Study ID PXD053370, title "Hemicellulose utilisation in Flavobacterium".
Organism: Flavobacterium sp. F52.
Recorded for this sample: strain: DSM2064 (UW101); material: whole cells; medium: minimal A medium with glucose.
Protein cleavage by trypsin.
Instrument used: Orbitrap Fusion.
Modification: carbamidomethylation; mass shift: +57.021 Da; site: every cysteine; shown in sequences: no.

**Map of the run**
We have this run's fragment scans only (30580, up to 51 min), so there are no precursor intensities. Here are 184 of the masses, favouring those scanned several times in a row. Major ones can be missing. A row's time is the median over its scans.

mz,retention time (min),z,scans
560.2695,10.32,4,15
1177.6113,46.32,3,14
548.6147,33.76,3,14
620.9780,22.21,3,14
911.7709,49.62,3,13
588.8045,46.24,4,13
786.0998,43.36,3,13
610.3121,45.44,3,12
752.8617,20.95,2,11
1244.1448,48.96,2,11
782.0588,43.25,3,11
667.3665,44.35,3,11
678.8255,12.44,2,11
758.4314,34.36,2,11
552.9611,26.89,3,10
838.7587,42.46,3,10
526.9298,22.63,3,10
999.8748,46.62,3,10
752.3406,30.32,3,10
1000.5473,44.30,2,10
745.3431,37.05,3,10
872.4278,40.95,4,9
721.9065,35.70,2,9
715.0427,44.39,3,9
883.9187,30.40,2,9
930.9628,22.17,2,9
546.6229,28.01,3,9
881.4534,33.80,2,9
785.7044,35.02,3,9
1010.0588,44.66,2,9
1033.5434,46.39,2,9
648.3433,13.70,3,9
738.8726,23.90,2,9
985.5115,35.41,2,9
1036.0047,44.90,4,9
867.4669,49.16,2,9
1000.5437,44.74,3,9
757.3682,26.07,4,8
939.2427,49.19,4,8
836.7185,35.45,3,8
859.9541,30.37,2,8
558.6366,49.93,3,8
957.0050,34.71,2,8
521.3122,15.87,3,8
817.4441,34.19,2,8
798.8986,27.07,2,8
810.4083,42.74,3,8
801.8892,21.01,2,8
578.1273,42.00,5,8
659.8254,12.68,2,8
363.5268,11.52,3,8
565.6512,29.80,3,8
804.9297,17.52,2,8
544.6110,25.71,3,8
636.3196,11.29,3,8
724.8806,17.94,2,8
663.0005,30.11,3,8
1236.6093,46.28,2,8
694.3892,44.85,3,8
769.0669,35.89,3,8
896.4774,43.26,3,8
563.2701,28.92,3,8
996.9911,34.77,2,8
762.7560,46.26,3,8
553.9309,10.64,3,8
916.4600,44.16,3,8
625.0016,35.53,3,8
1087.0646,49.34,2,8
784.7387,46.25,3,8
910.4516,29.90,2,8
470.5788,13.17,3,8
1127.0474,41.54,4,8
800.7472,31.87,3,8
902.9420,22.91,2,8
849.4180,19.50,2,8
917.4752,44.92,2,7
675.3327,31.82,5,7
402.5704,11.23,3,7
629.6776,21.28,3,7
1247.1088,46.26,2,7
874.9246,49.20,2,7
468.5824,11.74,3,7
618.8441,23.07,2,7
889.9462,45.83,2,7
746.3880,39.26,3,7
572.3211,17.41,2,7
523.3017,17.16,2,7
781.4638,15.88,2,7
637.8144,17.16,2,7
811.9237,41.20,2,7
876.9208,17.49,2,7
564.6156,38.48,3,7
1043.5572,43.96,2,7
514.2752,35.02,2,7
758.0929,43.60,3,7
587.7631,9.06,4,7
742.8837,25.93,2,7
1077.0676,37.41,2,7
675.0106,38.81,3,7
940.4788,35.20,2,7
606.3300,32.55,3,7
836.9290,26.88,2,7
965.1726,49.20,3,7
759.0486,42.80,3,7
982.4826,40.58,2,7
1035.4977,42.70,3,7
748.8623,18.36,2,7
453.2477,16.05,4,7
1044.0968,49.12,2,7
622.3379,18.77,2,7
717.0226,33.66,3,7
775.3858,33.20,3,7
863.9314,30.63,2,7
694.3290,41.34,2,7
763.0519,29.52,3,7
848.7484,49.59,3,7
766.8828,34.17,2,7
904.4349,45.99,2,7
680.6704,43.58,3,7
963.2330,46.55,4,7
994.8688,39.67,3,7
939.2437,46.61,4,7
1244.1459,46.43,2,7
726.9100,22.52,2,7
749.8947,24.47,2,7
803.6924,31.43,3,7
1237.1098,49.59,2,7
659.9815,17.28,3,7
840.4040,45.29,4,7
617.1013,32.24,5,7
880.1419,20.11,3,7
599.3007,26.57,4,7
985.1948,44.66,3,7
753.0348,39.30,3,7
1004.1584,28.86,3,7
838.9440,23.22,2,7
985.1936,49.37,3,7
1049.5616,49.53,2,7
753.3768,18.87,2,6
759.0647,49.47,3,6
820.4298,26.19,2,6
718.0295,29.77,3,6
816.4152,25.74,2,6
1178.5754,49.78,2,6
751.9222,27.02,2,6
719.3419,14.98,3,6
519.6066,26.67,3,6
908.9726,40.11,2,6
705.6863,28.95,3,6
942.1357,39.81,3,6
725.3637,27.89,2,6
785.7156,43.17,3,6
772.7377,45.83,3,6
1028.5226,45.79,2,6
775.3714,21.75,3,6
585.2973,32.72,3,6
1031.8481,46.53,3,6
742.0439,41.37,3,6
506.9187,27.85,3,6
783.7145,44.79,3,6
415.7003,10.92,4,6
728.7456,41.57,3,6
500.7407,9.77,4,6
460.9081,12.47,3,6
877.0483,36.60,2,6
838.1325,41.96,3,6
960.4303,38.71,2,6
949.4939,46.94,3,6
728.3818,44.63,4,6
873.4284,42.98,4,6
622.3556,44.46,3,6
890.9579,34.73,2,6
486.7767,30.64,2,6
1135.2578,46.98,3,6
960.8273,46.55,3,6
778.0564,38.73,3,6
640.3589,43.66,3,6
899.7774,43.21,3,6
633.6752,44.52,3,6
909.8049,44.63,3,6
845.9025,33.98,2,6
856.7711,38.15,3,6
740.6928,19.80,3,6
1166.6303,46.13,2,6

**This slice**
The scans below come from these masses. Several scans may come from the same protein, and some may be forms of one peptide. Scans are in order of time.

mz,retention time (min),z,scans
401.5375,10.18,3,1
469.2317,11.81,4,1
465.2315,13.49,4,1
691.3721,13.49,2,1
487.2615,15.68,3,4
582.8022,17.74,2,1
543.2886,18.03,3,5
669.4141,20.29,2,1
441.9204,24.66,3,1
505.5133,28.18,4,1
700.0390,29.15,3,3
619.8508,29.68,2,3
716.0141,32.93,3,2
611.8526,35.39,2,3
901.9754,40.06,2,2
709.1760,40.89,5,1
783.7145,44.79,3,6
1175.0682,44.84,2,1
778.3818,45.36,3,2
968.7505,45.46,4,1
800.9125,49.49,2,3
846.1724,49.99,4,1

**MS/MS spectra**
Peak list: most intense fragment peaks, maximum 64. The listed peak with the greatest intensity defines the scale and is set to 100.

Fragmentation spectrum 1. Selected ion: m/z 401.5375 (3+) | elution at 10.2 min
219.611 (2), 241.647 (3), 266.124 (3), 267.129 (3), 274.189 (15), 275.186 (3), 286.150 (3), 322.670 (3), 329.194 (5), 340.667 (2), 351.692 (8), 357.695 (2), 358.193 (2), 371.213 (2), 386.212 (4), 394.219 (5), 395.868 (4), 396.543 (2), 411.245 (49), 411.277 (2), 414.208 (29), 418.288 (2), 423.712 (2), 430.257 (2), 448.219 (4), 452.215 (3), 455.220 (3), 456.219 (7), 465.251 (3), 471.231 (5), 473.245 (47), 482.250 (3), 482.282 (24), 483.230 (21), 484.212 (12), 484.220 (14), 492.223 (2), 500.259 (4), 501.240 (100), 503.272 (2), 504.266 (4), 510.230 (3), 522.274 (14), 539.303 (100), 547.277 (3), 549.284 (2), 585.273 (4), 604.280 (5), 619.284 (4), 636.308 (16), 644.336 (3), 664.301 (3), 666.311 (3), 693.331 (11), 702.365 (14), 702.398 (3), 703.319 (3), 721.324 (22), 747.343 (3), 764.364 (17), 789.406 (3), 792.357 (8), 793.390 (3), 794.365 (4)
Labelled peaks:
  274.189 y2 +VR
  411.245 y3 +H
  482.282 y4 +A
  241.647 y4++
  539.303 y5 +G
  702.365 y6 +Y
  423.712 y8++ +GS
  286.150 b2 +RE
  414.208 b4 +AG
  501.240 b5 +S
  664.301 b6 +Y
  721.324 b7 +G
  792.357 b8 +A
  394.219 y3-NH3
  465.251 y4-NH3
  522.274 y5-NH3
  483.230 b5-H2O
  484.212 b5-NH3
  703.319 b7-H2O
  329.194 a3
  386.212 a4
  473.245 a5
  636.308 a6
  693.331 a7
  764.364 a8
  266.124 internal GAH
Interpretation: REAGSYGAHVR
Certainty: very strong
Protein: Serine--tRNA ligase (NU08_2980, A0A444VWW8, Flavobacterium anhuiense)

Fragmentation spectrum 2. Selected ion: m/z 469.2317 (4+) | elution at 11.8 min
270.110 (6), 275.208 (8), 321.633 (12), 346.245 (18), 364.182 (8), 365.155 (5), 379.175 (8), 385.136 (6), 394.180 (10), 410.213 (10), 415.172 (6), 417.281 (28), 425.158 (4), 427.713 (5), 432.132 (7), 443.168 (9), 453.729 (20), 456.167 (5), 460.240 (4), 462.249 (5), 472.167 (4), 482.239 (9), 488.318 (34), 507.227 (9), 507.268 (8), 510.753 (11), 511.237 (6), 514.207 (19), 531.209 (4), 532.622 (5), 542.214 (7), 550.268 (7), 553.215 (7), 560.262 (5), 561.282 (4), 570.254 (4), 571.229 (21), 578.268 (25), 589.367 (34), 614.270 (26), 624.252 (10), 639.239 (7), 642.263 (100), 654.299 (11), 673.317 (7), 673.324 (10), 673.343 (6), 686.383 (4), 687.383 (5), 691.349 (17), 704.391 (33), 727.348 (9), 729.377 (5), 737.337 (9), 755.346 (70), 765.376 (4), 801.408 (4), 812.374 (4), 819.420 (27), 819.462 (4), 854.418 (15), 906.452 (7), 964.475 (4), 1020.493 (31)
Labelled peaks:
  275.208 y2 +KK
  346.245 y3 +A
  417.281 y4 +A
  488.318 y5 +A
  589.367 y6 +T
  704.391 y7 +D
  819.420 y8 +D
  410.213 y8++
  906.452 y9 +S
  453.729 y9++
  482.239 y10++ +G
  1020.493 y11 +G
  510.753 y11++
  443.168 b4
  514.207 b5 +A
  571.229 b6 +G
  642.263 b7 +A
  321.633 b7++
  755.346 b8 +I
  854.418 b9 +V
  427.713 b9++
  686.383 y7-H2O
  801.408 y8-H2O
  379.175 b4-CH4SO
  425.158 b4-H2O
  507.227 b6-CH4SO
  553.215 b6-H2O
  578.268 b7-CH4SO
  624.252 b7-H2O
  691.349 b8-CH4SO
  737.337 b8-H2O
  415.172 a4
  614.270 a7
  727.348 a8
Interpretation: TM(+15.99)GHAGAIVGGSDDTAAAKK
Certainty: very strong
Protein: Succinate--CoA ligase [ADP-forming] subunit alpha (sucD, A0A444VYA6, Flavobacterium anhuiense)

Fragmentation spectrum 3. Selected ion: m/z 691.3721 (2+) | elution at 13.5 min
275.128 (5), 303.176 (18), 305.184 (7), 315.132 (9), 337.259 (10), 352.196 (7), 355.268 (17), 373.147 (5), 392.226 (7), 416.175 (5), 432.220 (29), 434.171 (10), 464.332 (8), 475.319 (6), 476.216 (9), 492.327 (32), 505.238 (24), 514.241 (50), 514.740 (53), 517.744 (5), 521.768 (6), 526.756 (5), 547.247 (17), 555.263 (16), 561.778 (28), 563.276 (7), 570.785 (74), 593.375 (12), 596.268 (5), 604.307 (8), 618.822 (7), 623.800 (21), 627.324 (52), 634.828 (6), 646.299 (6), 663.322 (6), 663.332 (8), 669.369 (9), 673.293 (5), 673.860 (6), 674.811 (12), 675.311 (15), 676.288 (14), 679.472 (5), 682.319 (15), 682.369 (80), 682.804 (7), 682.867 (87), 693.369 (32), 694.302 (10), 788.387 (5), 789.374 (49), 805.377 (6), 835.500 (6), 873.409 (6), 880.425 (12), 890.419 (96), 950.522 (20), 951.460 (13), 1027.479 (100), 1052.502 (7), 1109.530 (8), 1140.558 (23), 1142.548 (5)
Labelled peaks:
  303.176 y2 +QR
  432.220 y3 +E
  547.247 y4 +D
  676.288 y5 +E
  789.374 y6 +L
  890.419 y7 +T
  1027.479 y8 +H
  514.241 y8++
  1140.558 y9 +I
  570.785 y9++
  627.324 y10++ +I
  355.268 b3 +KII
  492.327 b4 +H
  593.375 b5 +T
  835.500 b7 +LE
  950.522 b8 +D
  505.238 y8-H2O++
  561.778 y9-H2O++
  618.822 y10-NH3++
  337.259 b3-H2O
  464.332 a4
  682.369 precursor-H2O++
  682.867 precursor-NH3++
  352.196 internal IHT
  514.740 y8++ M+1
Interpretation: KIIHTLEDEQR
Certainty: very strong
Protein: Cell division protein FtsZ (ftsZ, A0A444W1P9, Flavobacterium anhuiense)

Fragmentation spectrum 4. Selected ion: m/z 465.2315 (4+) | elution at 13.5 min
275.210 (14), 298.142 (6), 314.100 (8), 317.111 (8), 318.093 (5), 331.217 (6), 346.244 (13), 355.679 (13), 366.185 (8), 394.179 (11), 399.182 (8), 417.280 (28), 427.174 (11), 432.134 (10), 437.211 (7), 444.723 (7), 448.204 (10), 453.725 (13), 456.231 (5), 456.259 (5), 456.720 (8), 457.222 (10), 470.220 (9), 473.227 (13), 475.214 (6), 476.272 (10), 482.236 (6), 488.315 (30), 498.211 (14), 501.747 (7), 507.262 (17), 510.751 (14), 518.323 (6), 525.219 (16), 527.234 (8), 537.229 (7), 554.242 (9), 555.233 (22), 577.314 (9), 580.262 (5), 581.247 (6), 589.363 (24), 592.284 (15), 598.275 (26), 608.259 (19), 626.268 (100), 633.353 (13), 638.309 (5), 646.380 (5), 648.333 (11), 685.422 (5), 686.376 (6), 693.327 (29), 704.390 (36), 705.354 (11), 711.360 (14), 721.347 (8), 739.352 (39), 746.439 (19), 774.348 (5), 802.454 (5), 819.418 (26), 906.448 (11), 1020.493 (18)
Compared with scan 2, the neutral mass is about 16.00 Da lighter. Shared peaks include that scan's y6, y7, y8, y9, y9++, y10++, y11 and y11++. Moved by the same mass: scan 2's b4 to 427.174, b5 to 498.211, b6 to 555.233, b7 to 626.268, b8 to 739.352.
Labelled peaks:
  275.210 y2 +KK
  346.244 y3 +A
  417.280 y4 +A
  488.315 y5 +A
  589.363 y6 +T
  704.390 y7 +D
  819.418 y8 +D
  906.448 y9 +S
  453.725 y9++
  482.236 y10++ +G
  1020.493 y11 +G
  510.751 y11++
  427.174 b4
  498.211 b5 +A
  555.233 b6 +G
  626.268 b7 +A
  739.352 b8 +I
  686.376 y7-H2O
  444.723 y9-H2O++
  501.747 y11-H2O++
  608.259 b7-H2O
  721.347 b8-H2O
  399.182 a4
  527.234 a6
  598.275 a7
  711.360 a8
  318.093 internal SDD
Interpretation: TMGHAGAIVGGSDDTAAAKK
Certainty: very strong
Protein: Succinate--CoA ligase [ADP-forming] subunit alpha (sucD, A0A444VYA6, Flavobacterium anhuiense)

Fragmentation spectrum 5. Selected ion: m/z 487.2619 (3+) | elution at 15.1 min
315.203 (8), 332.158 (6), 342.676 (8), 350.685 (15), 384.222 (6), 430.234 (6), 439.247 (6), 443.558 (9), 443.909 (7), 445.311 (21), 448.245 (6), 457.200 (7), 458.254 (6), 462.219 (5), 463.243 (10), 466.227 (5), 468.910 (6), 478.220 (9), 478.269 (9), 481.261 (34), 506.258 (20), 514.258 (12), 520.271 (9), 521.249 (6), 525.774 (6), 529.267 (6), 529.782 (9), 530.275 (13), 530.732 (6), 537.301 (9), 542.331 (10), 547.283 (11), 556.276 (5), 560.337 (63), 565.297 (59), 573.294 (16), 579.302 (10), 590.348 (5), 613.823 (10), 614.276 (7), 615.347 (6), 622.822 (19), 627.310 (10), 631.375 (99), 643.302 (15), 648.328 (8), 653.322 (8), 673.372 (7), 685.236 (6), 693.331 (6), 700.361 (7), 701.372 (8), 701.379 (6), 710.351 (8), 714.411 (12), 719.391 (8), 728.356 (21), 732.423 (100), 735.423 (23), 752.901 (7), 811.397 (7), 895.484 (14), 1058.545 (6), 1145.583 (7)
Labelled peaks:
  445.311 y4
  560.337 y5 +D
  631.375 y6 +A
  732.423 y7 +T
  895.484 y8 +Y
  448.245 y8++
  1058.545 y9 +Y
  529.782 y9++
  1145.583 y10 +S
  573.294 y10++
  622.822 y11++ +V
  458.254 y12+++ +K
  315.203 b3 +SKV
  565.297 b5 +SY
  728.356 b6 +Y
  542.331 y5-H2O
  714.411 y7-H2O
  439.247 y8-H2O++
  613.823 y11-H2O++
  384.222 b4-H2O
  547.283 b5-H2O
  710.351 b6-H2O
  811.397 b7-H2O
  648.328 b12-H2O++
  537.301 a5
  700.361 a6
  481.261 precursor-H2O+++
Interpretation: SKVSYYTADGLKK
Certainty: very strong

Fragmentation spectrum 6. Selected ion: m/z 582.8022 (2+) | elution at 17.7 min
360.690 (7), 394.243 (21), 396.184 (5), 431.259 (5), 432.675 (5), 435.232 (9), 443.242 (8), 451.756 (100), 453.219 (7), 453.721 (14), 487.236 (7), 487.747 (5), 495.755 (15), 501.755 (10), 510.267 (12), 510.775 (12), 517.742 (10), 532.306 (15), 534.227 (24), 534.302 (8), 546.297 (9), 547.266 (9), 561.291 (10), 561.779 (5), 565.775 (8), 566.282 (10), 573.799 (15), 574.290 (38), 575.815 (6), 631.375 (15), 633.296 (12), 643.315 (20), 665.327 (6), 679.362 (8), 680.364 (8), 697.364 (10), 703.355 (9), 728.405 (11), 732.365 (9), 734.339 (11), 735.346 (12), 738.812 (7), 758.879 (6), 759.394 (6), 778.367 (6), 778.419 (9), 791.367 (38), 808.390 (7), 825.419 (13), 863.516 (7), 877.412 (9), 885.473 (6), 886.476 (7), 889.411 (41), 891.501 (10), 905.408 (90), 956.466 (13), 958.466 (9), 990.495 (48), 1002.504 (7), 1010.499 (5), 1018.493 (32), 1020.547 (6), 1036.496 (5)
Labelled peaks:
  431.259 y4
  532.306 y5 +T
  631.375 y6 +V
  394.243 y7++ +R
  451.756 y8++ +D
  534.227 b4
  633.296 b5 +V
  734.339 b6 +T
  791.367 b7 +G
  396.184 b7++
  905.408 b8 +N
  1018.493 b9 +L
  885.473 y8-NH3
  443.242 y8-NH3++
  877.412 a8
  990.495 a9
  573.799 precursor-H2O++
  574.290 precursor-NH3++
Interpretation: FDDRVTGNLK
Certainty: very strong

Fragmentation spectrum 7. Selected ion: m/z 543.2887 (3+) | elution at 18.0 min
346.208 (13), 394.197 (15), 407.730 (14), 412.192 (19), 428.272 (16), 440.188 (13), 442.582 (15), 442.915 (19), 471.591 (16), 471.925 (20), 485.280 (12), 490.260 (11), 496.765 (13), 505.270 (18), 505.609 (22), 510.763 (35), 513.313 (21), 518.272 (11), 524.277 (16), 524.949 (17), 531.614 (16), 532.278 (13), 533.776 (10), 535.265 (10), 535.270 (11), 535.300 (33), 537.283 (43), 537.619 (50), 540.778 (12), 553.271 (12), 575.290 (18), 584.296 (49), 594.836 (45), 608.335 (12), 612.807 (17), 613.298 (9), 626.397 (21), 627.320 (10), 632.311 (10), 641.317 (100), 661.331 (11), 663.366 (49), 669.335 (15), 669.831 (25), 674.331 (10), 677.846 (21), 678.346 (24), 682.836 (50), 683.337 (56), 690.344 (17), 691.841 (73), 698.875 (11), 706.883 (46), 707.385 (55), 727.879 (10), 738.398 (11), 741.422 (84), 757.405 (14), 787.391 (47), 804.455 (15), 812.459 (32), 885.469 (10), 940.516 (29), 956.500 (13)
Labelled peaks:
  608.335 y5
  804.455 y7 +PV
  594.836 y10++ +LDR
  663.366 y11++ +H
  706.883 y12++ +S
  471.591 y12+++
  757.405 y13++ +T
  505.270 y13+++
  524.277 y14+++ +G
  440.188 b5
  553.271 b6 +L
  510.763 b10++
  584.296 b11++ +F
  641.317 b12++ +N
  691.841 b13++ +T
  535.265 b6-H2O
  575.290 b11-H2O++
  632.311 b12-H2O++
  682.836 b13-H2O++
  412.192 a5
  537.283 precursor-H2O+++
  471.925 y12+++ M+1
  505.609 y13+++ M+1
  537.619 precursor-H2O+++ M+1
  683.337 b13-H2O++ M+1
  707.385 y12++ M+1
Interpretation: GGTSHLDRPVFNTVK
Certainty: very strong
Protein: Succinate--CoA ligase [ADP-forming] subunit alpha (sucD, A0A444VYA6, Flavobacterium anhuiense)

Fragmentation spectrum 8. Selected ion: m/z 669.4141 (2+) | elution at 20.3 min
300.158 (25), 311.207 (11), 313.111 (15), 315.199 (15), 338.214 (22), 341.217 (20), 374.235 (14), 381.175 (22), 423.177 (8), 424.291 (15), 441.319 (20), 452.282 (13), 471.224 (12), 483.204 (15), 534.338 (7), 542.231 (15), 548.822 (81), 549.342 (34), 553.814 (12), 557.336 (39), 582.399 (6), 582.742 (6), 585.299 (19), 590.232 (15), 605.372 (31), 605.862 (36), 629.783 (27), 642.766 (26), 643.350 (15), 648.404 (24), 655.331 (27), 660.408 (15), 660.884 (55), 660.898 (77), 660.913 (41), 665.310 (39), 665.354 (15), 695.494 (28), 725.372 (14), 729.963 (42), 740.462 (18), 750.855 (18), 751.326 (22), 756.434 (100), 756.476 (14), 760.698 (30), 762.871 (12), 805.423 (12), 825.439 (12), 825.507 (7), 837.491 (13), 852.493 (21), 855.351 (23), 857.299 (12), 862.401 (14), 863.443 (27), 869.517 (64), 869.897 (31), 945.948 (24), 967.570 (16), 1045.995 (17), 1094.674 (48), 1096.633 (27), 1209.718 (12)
Labelled peaks:
  643.350 y5
  756.434 y6 +L
  869.517 y7 +I
  1096.633 y9 +NL
  548.822 y9++
  1209.718 y10 +L
  605.372 y10++
  582.399 b5
  695.494 b6 +L
  1094.674 b9 +NRE
  852.493 y7-NH3
  338.214 b3-H2O
  452.282 b4-NH3
  660.408 precursor-H2O++
  660.898 precursor-NH3++
  341.217 internal LNL
Interpretation: KLNLILNREPK
Certainty: very strong

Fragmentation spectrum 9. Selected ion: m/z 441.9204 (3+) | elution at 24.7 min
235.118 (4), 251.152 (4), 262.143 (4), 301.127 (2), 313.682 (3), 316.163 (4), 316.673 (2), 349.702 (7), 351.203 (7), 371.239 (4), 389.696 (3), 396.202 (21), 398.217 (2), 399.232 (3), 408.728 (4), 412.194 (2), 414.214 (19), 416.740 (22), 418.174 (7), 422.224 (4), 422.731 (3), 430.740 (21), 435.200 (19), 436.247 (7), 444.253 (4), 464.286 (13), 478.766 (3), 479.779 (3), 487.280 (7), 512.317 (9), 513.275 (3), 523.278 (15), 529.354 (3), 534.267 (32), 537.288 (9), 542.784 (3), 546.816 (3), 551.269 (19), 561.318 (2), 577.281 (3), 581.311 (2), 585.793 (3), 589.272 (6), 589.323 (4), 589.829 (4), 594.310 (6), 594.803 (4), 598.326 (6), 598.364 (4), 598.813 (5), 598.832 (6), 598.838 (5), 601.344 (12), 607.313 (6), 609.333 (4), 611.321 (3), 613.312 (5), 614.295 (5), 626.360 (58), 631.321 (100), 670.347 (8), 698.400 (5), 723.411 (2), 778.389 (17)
Labelled peaks:
  351.203 y3 +FGK
  464.286 y4 +L
  601.344 y5 +H
  698.400 y6 +P
  349.702 y6++
  399.232 b3 +LRE
  512.317 b4 +L
  626.360 b5 +N
  313.682 b5++
  723.411 b6 +P
  430.740 b7++ +H
  487.280 b8++ +L
  589.323 b10++ +FG
  609.333 b5-NH3
  422.224 b7-NH3++
  478.766 b8-NH3++
  371.239 a3
  598.364 a5
  436.247 precursor-NH3+++
  398.217 internal HLF
  513.275 internal RELN
  589.829 b10++ M+1
Interpretation: LRELNPHLFGK
Certainty: very strong

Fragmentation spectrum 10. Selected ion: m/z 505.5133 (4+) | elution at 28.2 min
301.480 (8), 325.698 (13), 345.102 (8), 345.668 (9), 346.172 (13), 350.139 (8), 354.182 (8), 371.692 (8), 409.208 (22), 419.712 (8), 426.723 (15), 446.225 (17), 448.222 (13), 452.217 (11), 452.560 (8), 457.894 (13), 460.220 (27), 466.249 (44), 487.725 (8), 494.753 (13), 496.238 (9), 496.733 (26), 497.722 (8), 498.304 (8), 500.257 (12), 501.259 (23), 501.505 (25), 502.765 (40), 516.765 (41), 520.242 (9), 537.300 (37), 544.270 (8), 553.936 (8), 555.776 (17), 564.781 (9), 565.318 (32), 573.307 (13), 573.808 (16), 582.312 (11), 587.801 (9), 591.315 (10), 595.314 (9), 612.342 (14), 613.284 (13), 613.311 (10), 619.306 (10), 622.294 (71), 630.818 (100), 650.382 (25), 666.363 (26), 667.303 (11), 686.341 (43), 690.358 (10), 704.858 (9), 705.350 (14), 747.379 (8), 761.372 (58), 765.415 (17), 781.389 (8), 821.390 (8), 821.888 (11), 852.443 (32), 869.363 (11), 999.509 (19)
Labelled peaks:
  498.304 y4
  612.342 y5 +N
  345.668 b5++
  460.220 b7++ +QT
  516.765 b8++ +I
  573.307 b9++ +I
  630.818 b10++ +D
  761.372 b12++ +FN
  595.314 y5-NH3
  371.692 y6-NH3++
  821.390 b13-NH3++
  501.259 precursor-NH3++++
  501.505 precursor-NH3++++ M+1
  573.808 b9++ M+1
  821.888 b13-NH3++ M+1
Interpretation: RFDRDQTIIDFNHITK
Certainty: strong

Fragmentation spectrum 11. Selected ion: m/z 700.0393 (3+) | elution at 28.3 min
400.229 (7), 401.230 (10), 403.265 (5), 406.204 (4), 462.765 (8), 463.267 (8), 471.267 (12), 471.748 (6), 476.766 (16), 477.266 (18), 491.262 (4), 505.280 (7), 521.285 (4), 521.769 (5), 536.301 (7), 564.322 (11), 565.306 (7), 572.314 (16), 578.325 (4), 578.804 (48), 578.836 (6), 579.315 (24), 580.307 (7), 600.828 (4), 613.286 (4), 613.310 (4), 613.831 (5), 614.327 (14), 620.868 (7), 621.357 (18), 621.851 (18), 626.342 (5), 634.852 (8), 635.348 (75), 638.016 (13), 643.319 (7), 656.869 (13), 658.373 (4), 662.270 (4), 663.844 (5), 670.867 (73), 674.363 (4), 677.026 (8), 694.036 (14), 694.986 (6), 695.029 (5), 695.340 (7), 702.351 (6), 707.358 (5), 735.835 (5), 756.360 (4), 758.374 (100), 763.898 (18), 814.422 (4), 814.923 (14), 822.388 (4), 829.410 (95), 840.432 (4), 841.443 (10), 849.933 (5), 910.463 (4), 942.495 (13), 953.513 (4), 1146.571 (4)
Labelled peaks:
  400.229 y4
  471.267 y5 +A
  572.314 y6 +T
  758.374 y8 +GE
  829.410 y9 +A
  942.495 y10 +I
  471.748 y10++
  1146.571 y12 +GF
  638.016 y19+++
  643.319 b6
  476.766 b9++ +PVI
  505.280 b10++ +G
  578.804 b11++ +F
  635.348 b12++ +I
  670.867 b13++ +A
  763.898 b15++ +GE
  814.422 b16++ +T
  849.933 b17++ +A
  406.204 y9-H2O++
  626.342 b12-H2O++
  694.036 precursor-H2O+++
  477.266 b9++ M+1
Interpretation: ADGN(+0.98)RKPVIGFIAGETAPAGR
Certainty: moderate
Protein: Succinate--CoA ligase [ADP-forming] subunit alpha (sucD, A0A444VYA6, Flavobacterium anhuiense), if the peptide is right

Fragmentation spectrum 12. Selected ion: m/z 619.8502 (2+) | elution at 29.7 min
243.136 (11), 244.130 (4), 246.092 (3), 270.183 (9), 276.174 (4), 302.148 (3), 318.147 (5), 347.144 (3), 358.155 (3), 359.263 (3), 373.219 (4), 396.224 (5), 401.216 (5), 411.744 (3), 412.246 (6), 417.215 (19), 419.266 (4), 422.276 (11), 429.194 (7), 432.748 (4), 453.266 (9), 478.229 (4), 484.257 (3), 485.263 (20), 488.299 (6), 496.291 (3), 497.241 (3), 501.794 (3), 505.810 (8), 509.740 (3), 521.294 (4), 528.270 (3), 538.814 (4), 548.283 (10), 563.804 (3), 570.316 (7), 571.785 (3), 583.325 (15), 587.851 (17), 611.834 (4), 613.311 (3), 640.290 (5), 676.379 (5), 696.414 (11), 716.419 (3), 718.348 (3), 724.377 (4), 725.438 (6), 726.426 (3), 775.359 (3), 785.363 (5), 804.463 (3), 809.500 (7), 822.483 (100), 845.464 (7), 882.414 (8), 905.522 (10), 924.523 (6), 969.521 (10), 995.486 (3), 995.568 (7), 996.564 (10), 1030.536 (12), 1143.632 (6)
Labelled peaks:
  422.276 y3 +FKK
  725.438 y6 +GFV
  822.483 y7 +P
  411.744 y7++
  969.521 y8 +M(+15.99)
  485.263 y8++
  570.316 y10++ +GI
  270.183 b3 +VGI
  417.215 b4 +M(+15.99)
  718.348 b7 +PGF
  905.522 y8-CH4SO
  453.266 y8-CH4SO++
  587.851 precursor-CH4SO++
  302.148 internal PGF
  318.147 internal GIM(+15.99)
  401.216 internal PGFV
  548.283 internal PGFVF
  676.379 internal PGFVFK
Interpretation: VGIM(+15.99)PGFVFKK
Certainty: very strong
Protein: Succinate--CoA ligase [ADP-forming] subunit alpha (sucD, A0A444VYA6, Flavobacterium anhuiense)

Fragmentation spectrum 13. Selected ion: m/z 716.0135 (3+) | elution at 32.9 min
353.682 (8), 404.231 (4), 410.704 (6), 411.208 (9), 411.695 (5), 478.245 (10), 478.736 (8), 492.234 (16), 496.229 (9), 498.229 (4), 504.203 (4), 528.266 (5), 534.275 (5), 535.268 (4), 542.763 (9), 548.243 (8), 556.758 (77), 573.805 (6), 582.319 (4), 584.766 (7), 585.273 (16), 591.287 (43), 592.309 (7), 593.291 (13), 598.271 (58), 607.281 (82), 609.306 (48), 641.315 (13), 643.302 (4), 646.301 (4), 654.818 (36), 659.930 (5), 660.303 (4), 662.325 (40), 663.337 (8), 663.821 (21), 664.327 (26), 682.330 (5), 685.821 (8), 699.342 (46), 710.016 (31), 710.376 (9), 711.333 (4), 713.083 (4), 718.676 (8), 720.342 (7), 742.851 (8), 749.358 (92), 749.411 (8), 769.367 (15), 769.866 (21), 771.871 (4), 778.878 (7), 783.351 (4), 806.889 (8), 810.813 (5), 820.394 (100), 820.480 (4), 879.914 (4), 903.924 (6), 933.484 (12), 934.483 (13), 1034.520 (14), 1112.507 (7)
Labelled peaks:
  534.275 y4
  591.287 y5 +G
  662.325 y6 +A
  749.358 y7 +S
  933.484 y9 +IA
  1034.520 y10 +T
  769.367 y14++
  496.229 b4
  609.306 b5 +L
  353.682 b6++ +P
  820.394 b7 +N
  410.704 b7++
  492.234 b8++ +Y
  1112.507 b9 +E
  556.758 b9++
  607.281 b10++ +T
  663.821 b11++ +I
  699.342 b12++ +A
  742.851 b13++ +S
  806.889 b15++ +AG
  548.243 b9-NH3++
  598.271 b10-H2O++
  654.818 b11-H2O++
  769.866 b14-NH3++
  710.016 precursor-H2O+++
  504.203 internal PNYE
  664.327 b11++ M+1
  934.483 y9 M+1
Interpretation: SRHDLPNYETIASAGMDLR
Certainty: very strong

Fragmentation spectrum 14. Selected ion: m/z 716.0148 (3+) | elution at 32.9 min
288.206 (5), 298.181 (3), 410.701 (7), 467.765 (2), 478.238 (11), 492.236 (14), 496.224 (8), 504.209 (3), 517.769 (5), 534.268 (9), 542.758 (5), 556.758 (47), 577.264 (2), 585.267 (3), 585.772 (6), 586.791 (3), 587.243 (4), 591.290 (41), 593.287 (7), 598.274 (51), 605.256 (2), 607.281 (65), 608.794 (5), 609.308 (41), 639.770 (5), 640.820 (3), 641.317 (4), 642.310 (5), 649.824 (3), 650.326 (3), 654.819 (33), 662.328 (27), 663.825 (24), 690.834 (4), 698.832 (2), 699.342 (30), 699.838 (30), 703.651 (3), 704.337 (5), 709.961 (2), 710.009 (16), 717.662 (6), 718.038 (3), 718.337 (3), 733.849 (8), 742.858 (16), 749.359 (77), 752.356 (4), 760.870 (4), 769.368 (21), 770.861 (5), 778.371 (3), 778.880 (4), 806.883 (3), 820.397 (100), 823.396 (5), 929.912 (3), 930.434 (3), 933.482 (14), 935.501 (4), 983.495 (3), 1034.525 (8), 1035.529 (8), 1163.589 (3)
The same precursor as scan 13 and at about the same time. Recurring here: scan 13's b15++, y4, y5, y6, y7, y9, y10 and y14++.
Labelled peaks:
  534.268 y4
  591.290 y5 +G
  662.328 y6 +A
  749.359 y7 +S
  933.482 y9 +IA
  1034.525 y10 +T
  517.769 y10++
  769.368 y14++
  496.224 b4
  609.308 b5 +L
  820.397 b7 +PN
  410.701 b7++
  492.236 b8++ +Y
  556.758 b9++ +E
  607.281 b10++ +T
  663.825 b11++ +I
  699.342 b12++ +A
  742.858 b13++ +S
  778.371 b14++ +A
  806.883 b15++ +G
  929.912 b17++ +MD
  598.274 b10-H2O++
  654.819 b11-H2O++
  690.834 b12-NH3++
  733.849 b13-H2O++
  710.009 precursor-H2O+++
  504.209 internal PNYE
  605.256 internal PNYET
  718.337 internal PNYETI
  699.838 b12++ M+1
  1035.529 y10 M+1
Interpretation: SRHDLPNYETIASAGMDLR
Certainty: very strong

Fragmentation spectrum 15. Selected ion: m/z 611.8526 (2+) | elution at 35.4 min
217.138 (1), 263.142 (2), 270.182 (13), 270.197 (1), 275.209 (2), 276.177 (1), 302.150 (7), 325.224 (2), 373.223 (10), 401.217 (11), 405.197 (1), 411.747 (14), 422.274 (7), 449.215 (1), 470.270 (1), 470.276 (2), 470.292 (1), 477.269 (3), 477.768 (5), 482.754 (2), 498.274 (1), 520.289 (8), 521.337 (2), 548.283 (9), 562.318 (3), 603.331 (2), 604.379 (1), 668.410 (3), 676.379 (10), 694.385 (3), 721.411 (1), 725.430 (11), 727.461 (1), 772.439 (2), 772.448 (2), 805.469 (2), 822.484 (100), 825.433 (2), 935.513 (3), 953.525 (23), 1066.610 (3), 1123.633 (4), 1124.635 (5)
Relative to scan 12, this peptide measures about 16.00 Da lighter. The peaks in common include scan 12's b3, y3, y6, y7 and y7++. Shifted by that mass, divided by the ion's charge: scan 12's b4 to 401.217, y8 to 953.525, y8++ to 477.269, y10++ to 562.318.
Labelled peaks:
  275.209 y2 +KK
  422.274 y3 +F
  521.337 y4 +V
  668.410 y5 +F
  725.430 y6 +G
  822.484 y7 +P
  411.747 y7++
  953.525 y8 +M
  477.269 y8++
  1066.610 y9 +I
  1123.633 y10 +G
  562.318 y10++
  270.182 b3 +VGI
  401.217 b4 +M
  498.274 b5 +P
  805.469 y7-NH3
  373.223 a4
  470.276 a5
  603.331 precursor-NH3++
  302.150 internal GIM
  548.283 internal PGFVF
  676.379 internal PGFVFK
  1124.635 y10 M+1
Interpretation: VGIMPGFVFKK
Certainty: very strong
Protein: Succinate--CoA ligase [ADP-forming] subunit alpha (sucD, A0A444VYA6, Flavobacterium anhuiense)

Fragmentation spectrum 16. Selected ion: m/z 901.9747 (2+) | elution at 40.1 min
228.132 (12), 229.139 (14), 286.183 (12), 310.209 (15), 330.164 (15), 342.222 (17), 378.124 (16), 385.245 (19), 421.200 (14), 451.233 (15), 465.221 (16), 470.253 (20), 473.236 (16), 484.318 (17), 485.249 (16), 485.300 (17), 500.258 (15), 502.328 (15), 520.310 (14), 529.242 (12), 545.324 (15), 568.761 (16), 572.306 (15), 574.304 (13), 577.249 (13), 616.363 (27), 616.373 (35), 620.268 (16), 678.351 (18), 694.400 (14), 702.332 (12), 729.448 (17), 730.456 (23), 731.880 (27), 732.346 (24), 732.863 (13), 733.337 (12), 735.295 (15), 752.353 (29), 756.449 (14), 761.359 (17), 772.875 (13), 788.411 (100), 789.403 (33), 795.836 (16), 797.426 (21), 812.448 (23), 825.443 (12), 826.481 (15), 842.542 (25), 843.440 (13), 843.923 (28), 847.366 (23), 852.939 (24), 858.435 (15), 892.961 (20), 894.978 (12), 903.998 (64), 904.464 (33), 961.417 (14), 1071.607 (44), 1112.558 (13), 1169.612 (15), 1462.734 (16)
Labelled peaks:
  502.328 y4
  616.373 y5 +N
  729.448 y6 +L
  842.542 y7 +I
  1071.607 y9 +ND
  1462.734 y12 +EMM
  731.880 y12++
  788.411 y13++ +I
  228.132 b2 +VQ
  470.253 b4 +IE
  732.346 b6 +MM
  961.417 b8 +ND
  484.318 y4-H2O
  485.300 y4-NH3
  843.440 y14-H2O++
  843.923 y14-NH3++
  892.961 precursor-H2O++
Interpretation: VQIEMMNDILNQVKK
Certainty: very strong

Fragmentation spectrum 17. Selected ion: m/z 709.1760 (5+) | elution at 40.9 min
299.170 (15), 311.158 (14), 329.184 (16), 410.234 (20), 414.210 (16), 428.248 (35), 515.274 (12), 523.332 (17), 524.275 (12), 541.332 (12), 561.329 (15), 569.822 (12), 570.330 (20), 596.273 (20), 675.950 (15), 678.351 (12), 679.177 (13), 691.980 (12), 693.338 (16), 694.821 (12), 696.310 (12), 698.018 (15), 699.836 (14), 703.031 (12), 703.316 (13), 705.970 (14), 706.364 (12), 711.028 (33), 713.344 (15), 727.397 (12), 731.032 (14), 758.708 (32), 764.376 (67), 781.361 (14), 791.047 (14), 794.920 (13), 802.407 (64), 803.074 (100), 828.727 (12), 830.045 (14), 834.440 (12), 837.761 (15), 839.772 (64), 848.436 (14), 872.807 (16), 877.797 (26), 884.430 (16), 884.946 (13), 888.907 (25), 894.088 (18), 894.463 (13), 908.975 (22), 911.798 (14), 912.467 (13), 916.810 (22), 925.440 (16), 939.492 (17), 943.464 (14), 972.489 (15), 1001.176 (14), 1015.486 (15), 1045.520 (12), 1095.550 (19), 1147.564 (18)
Labelled peaks:
  925.440 y7
  596.273 y9++ +EH
  908.975 y15++
  1095.550 y19++
  764.376 y20+++ +T
  839.772 y22+++ +II
  939.492 y25+++ +ADI
  1001.176 y27+++ +AN
  329.184 b3 +LNT
  428.248 b4 +V
  541.332 b5 +I
  912.467 b9
  410.234 b4-H2O
  523.332 b5-H2O
  894.463 b9-H2O
  299.170 internal IAN
Interpretation: LNTVIANADIIITTTGNKDIVLGEHFEQMKDK
Certainty: strong

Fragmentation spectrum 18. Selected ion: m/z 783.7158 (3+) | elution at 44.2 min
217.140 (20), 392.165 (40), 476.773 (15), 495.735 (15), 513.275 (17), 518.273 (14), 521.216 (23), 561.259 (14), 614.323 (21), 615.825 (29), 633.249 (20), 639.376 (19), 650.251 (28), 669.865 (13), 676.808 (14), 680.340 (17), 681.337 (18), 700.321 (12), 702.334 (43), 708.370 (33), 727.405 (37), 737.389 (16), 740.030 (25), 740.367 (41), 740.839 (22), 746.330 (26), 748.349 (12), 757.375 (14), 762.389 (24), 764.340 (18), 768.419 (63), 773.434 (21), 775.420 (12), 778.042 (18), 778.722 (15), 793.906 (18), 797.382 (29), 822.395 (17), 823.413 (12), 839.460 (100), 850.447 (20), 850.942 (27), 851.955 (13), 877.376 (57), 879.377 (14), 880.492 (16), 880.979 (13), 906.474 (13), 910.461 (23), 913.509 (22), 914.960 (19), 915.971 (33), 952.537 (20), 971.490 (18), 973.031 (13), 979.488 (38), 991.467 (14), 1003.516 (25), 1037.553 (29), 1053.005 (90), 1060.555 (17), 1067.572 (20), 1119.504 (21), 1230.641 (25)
Labelled peaks:
  639.376 y5
  768.419 y6 +E
  839.460 y7 +A
  952.537 y8 +L
  476.773 y8++
  1067.572 y9 +D
  1230.641 y10 +Y
  615.825 y10++
  680.340 y11++ +E
  793.906 y13++ +NI
  850.447 y14++ +L
  914.960 y15++ +E
  979.488 y16++ +E
  1053.005 y17++ +M(+15.99)
  702.334 y17+++
  740.030 y18+++ +I
  392.165 b3 +MIM(+15.99)
  521.216 b4 +E
  650.251 b5 +E
  877.376 b7 +LN
  1119.504 b9 +IE
  217.140 a2
  778.042 precursor-NH3+++
  740.367 y18+++ M+1
  850.942 y14++ M+1
Interpretation: MIM(+15.99)EELNIEYDLAEELLHK
Certainty: strong

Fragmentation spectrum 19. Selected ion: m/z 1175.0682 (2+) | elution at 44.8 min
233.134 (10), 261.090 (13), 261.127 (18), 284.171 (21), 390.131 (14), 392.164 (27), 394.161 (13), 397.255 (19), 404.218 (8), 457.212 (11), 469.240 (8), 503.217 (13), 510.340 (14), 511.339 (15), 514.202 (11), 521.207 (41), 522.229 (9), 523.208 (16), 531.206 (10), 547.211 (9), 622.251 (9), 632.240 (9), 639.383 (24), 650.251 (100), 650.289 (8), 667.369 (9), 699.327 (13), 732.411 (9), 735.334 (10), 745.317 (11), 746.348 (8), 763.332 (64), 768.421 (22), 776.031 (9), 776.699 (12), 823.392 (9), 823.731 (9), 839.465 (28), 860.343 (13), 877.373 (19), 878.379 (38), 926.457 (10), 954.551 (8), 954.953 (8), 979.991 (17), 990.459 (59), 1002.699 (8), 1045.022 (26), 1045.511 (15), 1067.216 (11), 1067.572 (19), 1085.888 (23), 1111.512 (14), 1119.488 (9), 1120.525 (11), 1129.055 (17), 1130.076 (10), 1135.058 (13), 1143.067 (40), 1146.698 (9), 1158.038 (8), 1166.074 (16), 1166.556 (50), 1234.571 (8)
Same neutral mass as scan 18, in a different charge state. A modification may sit on another residue here, which would move the fragments between the two sites. Shared peaks include that scan's b4, b5, b7, b9, y5, y6, y7 and y9.
Labelled peaks:
  284.171 y2 +HK
  397.255 y3 +L
  510.340 y4 +L
  639.383 y5 +E
  768.421 y6 +E
  839.465 y7 +A
  1067.572 y9 +DL
  1045.022 y17++
  261.127 b2 +M(+15.99)I
  392.164 b3 +M
  521.207 b4 +E
  650.251 b5 +E
  763.332 b6 +L
  877.373 b7 +N
  990.459 b8 +I
  1119.488 b9 +E
  457.212 b4-CH4SO
  632.240 b5-H2O
  745.317 b6-H2O
  860.343 b7-NH3
  926.457 b8-CH4SO
  233.134 a2
  735.334 a6
  1143.067 precursor-CH4SO++
  1166.074 precursor-H2O++
  1166.556 precursor-NH3++
  261.090 internal ME
  390.131 internal MEE
  503.217 internal IMEE
Interpretation: M(+15.99)IMEELNIEYDLAEELLHK
Certainty: very strong

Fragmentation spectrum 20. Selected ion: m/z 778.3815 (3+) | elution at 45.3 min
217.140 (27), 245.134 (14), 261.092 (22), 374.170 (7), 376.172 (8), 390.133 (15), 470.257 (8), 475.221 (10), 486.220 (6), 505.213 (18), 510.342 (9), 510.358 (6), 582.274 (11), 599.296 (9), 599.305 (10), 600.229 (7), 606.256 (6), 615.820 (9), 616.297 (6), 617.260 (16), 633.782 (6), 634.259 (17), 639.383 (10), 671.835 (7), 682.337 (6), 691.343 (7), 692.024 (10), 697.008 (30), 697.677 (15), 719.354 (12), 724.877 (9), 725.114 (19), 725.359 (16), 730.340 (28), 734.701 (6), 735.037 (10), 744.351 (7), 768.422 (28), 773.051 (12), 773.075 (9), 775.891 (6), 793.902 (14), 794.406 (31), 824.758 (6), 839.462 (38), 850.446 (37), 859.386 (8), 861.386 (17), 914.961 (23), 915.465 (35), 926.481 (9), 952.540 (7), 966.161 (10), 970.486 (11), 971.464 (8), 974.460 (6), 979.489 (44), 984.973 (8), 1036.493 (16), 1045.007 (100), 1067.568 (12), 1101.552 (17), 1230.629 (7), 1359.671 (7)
Against scan 19, the neutral mass is about 16.00 Da lighter. Shared peaks include that scan's y4, y5, y6, y7, y9 and y17++. Moved by the same mass: scan 19's b2 to 245.134, b3 to 376.172, b4 to 505.213, b5 to 634.259, b7 to 861.386.
Labelled peaks:
  510.342 y4
  639.383 y5 +E
  768.422 y6 +E
  839.462 y7 +A
  952.540 y8 +L
  1067.568 y9 +D
  1230.629 y10 +Y
  615.820 y10++
  1359.671 y11 +E
  793.902 y13++ +NI
  850.446 y14++ +L
  914.961 y15++ +E
  979.489 y16++ +E
  1045.007 y17++ +M
  697.008 y17+++
  1101.552 y18++ +I
  734.701 y18+++
  245.134 b2 +MI
  376.172 b3 +M
  505.213 b4 +E
  634.259 b5 +E
  861.386 b7 +LN
  974.460 b8 +I
  671.835 y11-NH3++
  970.486 y16-H2O++
  1036.493 y17-NH3++
  217.140 a2
  390.133 internal MEE
  470.257 internal ELNI
  486.220 internal EELN
  735.037 y18+++ M+1
  915.465 y15++ M+1
Interpretation: MIMEELNIEYDLAEELLHK
Certainty: very strong

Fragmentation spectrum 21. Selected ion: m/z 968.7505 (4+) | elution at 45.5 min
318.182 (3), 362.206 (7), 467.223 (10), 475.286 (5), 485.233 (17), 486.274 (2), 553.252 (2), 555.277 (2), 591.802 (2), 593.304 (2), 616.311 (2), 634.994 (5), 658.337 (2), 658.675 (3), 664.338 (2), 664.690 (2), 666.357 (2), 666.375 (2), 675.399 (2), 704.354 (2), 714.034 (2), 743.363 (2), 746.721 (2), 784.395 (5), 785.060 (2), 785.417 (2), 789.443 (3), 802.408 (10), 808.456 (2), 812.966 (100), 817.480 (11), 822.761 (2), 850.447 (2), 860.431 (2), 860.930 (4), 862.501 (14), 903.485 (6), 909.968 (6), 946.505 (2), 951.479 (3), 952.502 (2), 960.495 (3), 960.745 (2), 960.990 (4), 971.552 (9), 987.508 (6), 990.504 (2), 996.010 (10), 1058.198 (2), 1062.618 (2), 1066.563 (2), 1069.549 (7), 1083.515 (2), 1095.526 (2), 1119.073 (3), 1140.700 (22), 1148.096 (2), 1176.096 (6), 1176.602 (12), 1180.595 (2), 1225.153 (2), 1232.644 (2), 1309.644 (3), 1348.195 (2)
Labelled peaks:
  362.206 y4
  475.286 y5 +I
  789.443 y8 +SNL
  903.485 y9 +N
  1066.563 y10 +Y
  1180.595 y11 +N
  1309.644 y12 +E
  860.431 b17++
  909.968 b18++ +V
  960.495 b19++ +T
  996.010 b20++ +A
  664.338 b20+++
  1069.549 b21++ +F
  1119.073 b22++ +V
  1176.096 b24++ +GG
  784.395 b24+++
  1232.644 b25++ +I
  990.504 b29+++
  1095.526 b32+++ +NSN
  951.479 b19-H2O++
  987.508 b20-NH3++
  318.182 internal AFV
  960.990 b19++ M+1
  1176.602 b24++ M+1
Interpretation: TTTSSILGHILHQSGADVTAFVGGIVENYNSNLIGTGK
Certainty: strong

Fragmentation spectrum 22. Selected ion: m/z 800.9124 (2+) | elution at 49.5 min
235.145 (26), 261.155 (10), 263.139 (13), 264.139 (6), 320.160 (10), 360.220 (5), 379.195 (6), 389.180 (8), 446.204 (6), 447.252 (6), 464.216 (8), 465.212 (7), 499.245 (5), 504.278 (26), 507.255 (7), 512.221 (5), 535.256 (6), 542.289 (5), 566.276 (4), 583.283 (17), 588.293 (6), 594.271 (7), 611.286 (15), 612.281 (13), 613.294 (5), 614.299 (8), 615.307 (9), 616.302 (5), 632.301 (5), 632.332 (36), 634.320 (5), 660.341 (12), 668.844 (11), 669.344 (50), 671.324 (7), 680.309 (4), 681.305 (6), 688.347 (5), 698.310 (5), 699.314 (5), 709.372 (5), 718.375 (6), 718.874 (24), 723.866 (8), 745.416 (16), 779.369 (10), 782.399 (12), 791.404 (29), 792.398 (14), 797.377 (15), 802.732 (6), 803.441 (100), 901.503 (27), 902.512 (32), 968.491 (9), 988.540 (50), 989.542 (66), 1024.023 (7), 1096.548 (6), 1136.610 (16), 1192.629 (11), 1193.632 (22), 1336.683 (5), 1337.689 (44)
Labelled peaks: no ion series assigned
Interpretation: unknown
Part of the spectrum fits: YVGSGFSVGLQGSVNK (2+), giving y2 261.155, b2 263.139, b3 320.160, b5 464.216, y5 504.278, b6 611.286, y6 632.332, b7 698.310, y7 745.416, b8 797.377, y10 988.540, y12 1192.629, y14 1336.683

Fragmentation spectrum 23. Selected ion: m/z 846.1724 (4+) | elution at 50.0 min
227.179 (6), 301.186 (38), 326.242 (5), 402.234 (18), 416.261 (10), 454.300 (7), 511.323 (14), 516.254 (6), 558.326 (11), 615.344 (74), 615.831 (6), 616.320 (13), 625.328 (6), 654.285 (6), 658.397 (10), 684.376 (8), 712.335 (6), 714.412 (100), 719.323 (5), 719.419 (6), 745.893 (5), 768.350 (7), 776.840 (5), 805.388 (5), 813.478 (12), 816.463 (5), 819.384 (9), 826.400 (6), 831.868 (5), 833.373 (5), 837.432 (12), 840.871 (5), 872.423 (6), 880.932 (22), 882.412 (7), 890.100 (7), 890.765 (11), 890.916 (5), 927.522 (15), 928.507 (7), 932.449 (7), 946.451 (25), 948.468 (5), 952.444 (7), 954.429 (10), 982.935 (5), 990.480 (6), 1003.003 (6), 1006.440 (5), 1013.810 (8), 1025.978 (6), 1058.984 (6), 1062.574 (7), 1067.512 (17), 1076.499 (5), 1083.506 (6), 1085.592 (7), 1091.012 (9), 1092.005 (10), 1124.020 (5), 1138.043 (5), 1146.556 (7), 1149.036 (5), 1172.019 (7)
Labelled peaks:
  301.186 y3 +PGK
  402.234 y4 +T
  558.326 y6 +GV
  615.344 y7 +G
  714.412 y8 +V
  813.478 y9 +V
  927.522 y10 +N
  1085.592 y12 +GT
  745.893 y15++ +IEY
  326.242 b3 +IIV
  454.300 b4 +Q
  511.323 b5 +G
  658.397 b6 +F
  816.463 b8 +TG
  880.932 b17++
  946.451 b18++ +M
  1003.003 b19++ +I
  1067.512 b20++ +E
  1149.036 b21++ +Y
  615.831 y13-H2O++
  616.320 y13-NH3++
  872.423 b17-NH3++
Interpretation: IIVQGFTGSEGTFHASQMIEYGTNVVGGVTPGK
Certainty: very strong
Protein: Succinate--CoA ligase [ADP-forming] subunit alpha (sucD, A0A444VYA6, Flavobacterium anhuiense)

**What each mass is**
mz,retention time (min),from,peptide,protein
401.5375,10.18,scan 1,REAGSYGAHVR,Serine--tRNA ligase (A0A444VWW8)
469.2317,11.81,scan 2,TM(+15.99)GHAGAIVGGSDDTAAAKK,sucD
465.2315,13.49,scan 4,TMGHAGAIVGGSDDTAAAKK,sucD
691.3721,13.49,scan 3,KIIHTLEDEQR,ftsZ
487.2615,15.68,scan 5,SKVSYYTADGLKK,-
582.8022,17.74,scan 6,FDDRVTGNLK,-
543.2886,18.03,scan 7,GGTSHLDRPVFNTVK,sucD
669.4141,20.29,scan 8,KLNLILNREPK,-
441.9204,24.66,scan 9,LRELNPHLFGK,-
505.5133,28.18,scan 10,RFDRDQTIIDFNHITK,-
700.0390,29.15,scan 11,ADGN(+0.98)RKPVIGFIAGETAPAGR (uncertain),"sucD, if the peptide is right"
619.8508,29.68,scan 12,VGIM(+15.99)PGFVFKK,sucD
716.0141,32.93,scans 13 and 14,SRHDLPNYETIASAGMDLR,-
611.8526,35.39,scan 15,VGIMPGFVFKK,sucD
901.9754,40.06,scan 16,VQIEMMNDILNQVKK,-
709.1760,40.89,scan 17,LNTVIANADIIITTTGNKDIVLGEHFEQMKDK,-
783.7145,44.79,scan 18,MIM(+15.99)EELNIEYDLAEELLHK,-
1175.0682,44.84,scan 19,M(+15.99)IMEELNIEYDLAEELLHK,-
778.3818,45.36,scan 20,MIMEELNIEYDLAEELLHK,-
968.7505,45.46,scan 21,TTTSSILGHILHQSGADVTAFVGGIVENYNSNLIGTGK,-
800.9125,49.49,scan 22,unlabelled,-
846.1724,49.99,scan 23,IIVQGFTGSEGTFHASQMIEYGTNVVGGVTPGK,sucD

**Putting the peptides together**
- Scans 2, 4, 7, 12, 15 and 23: 4 peptides of Succinate--CoA ligase [ADP-forming] subunit alpha (sucD, A0A444VYA6, Flavobacterium anhuiense). These scans cover residues 11-58, 135-145 and 245-264 of its 290 residues. Scan 11 may belong here too.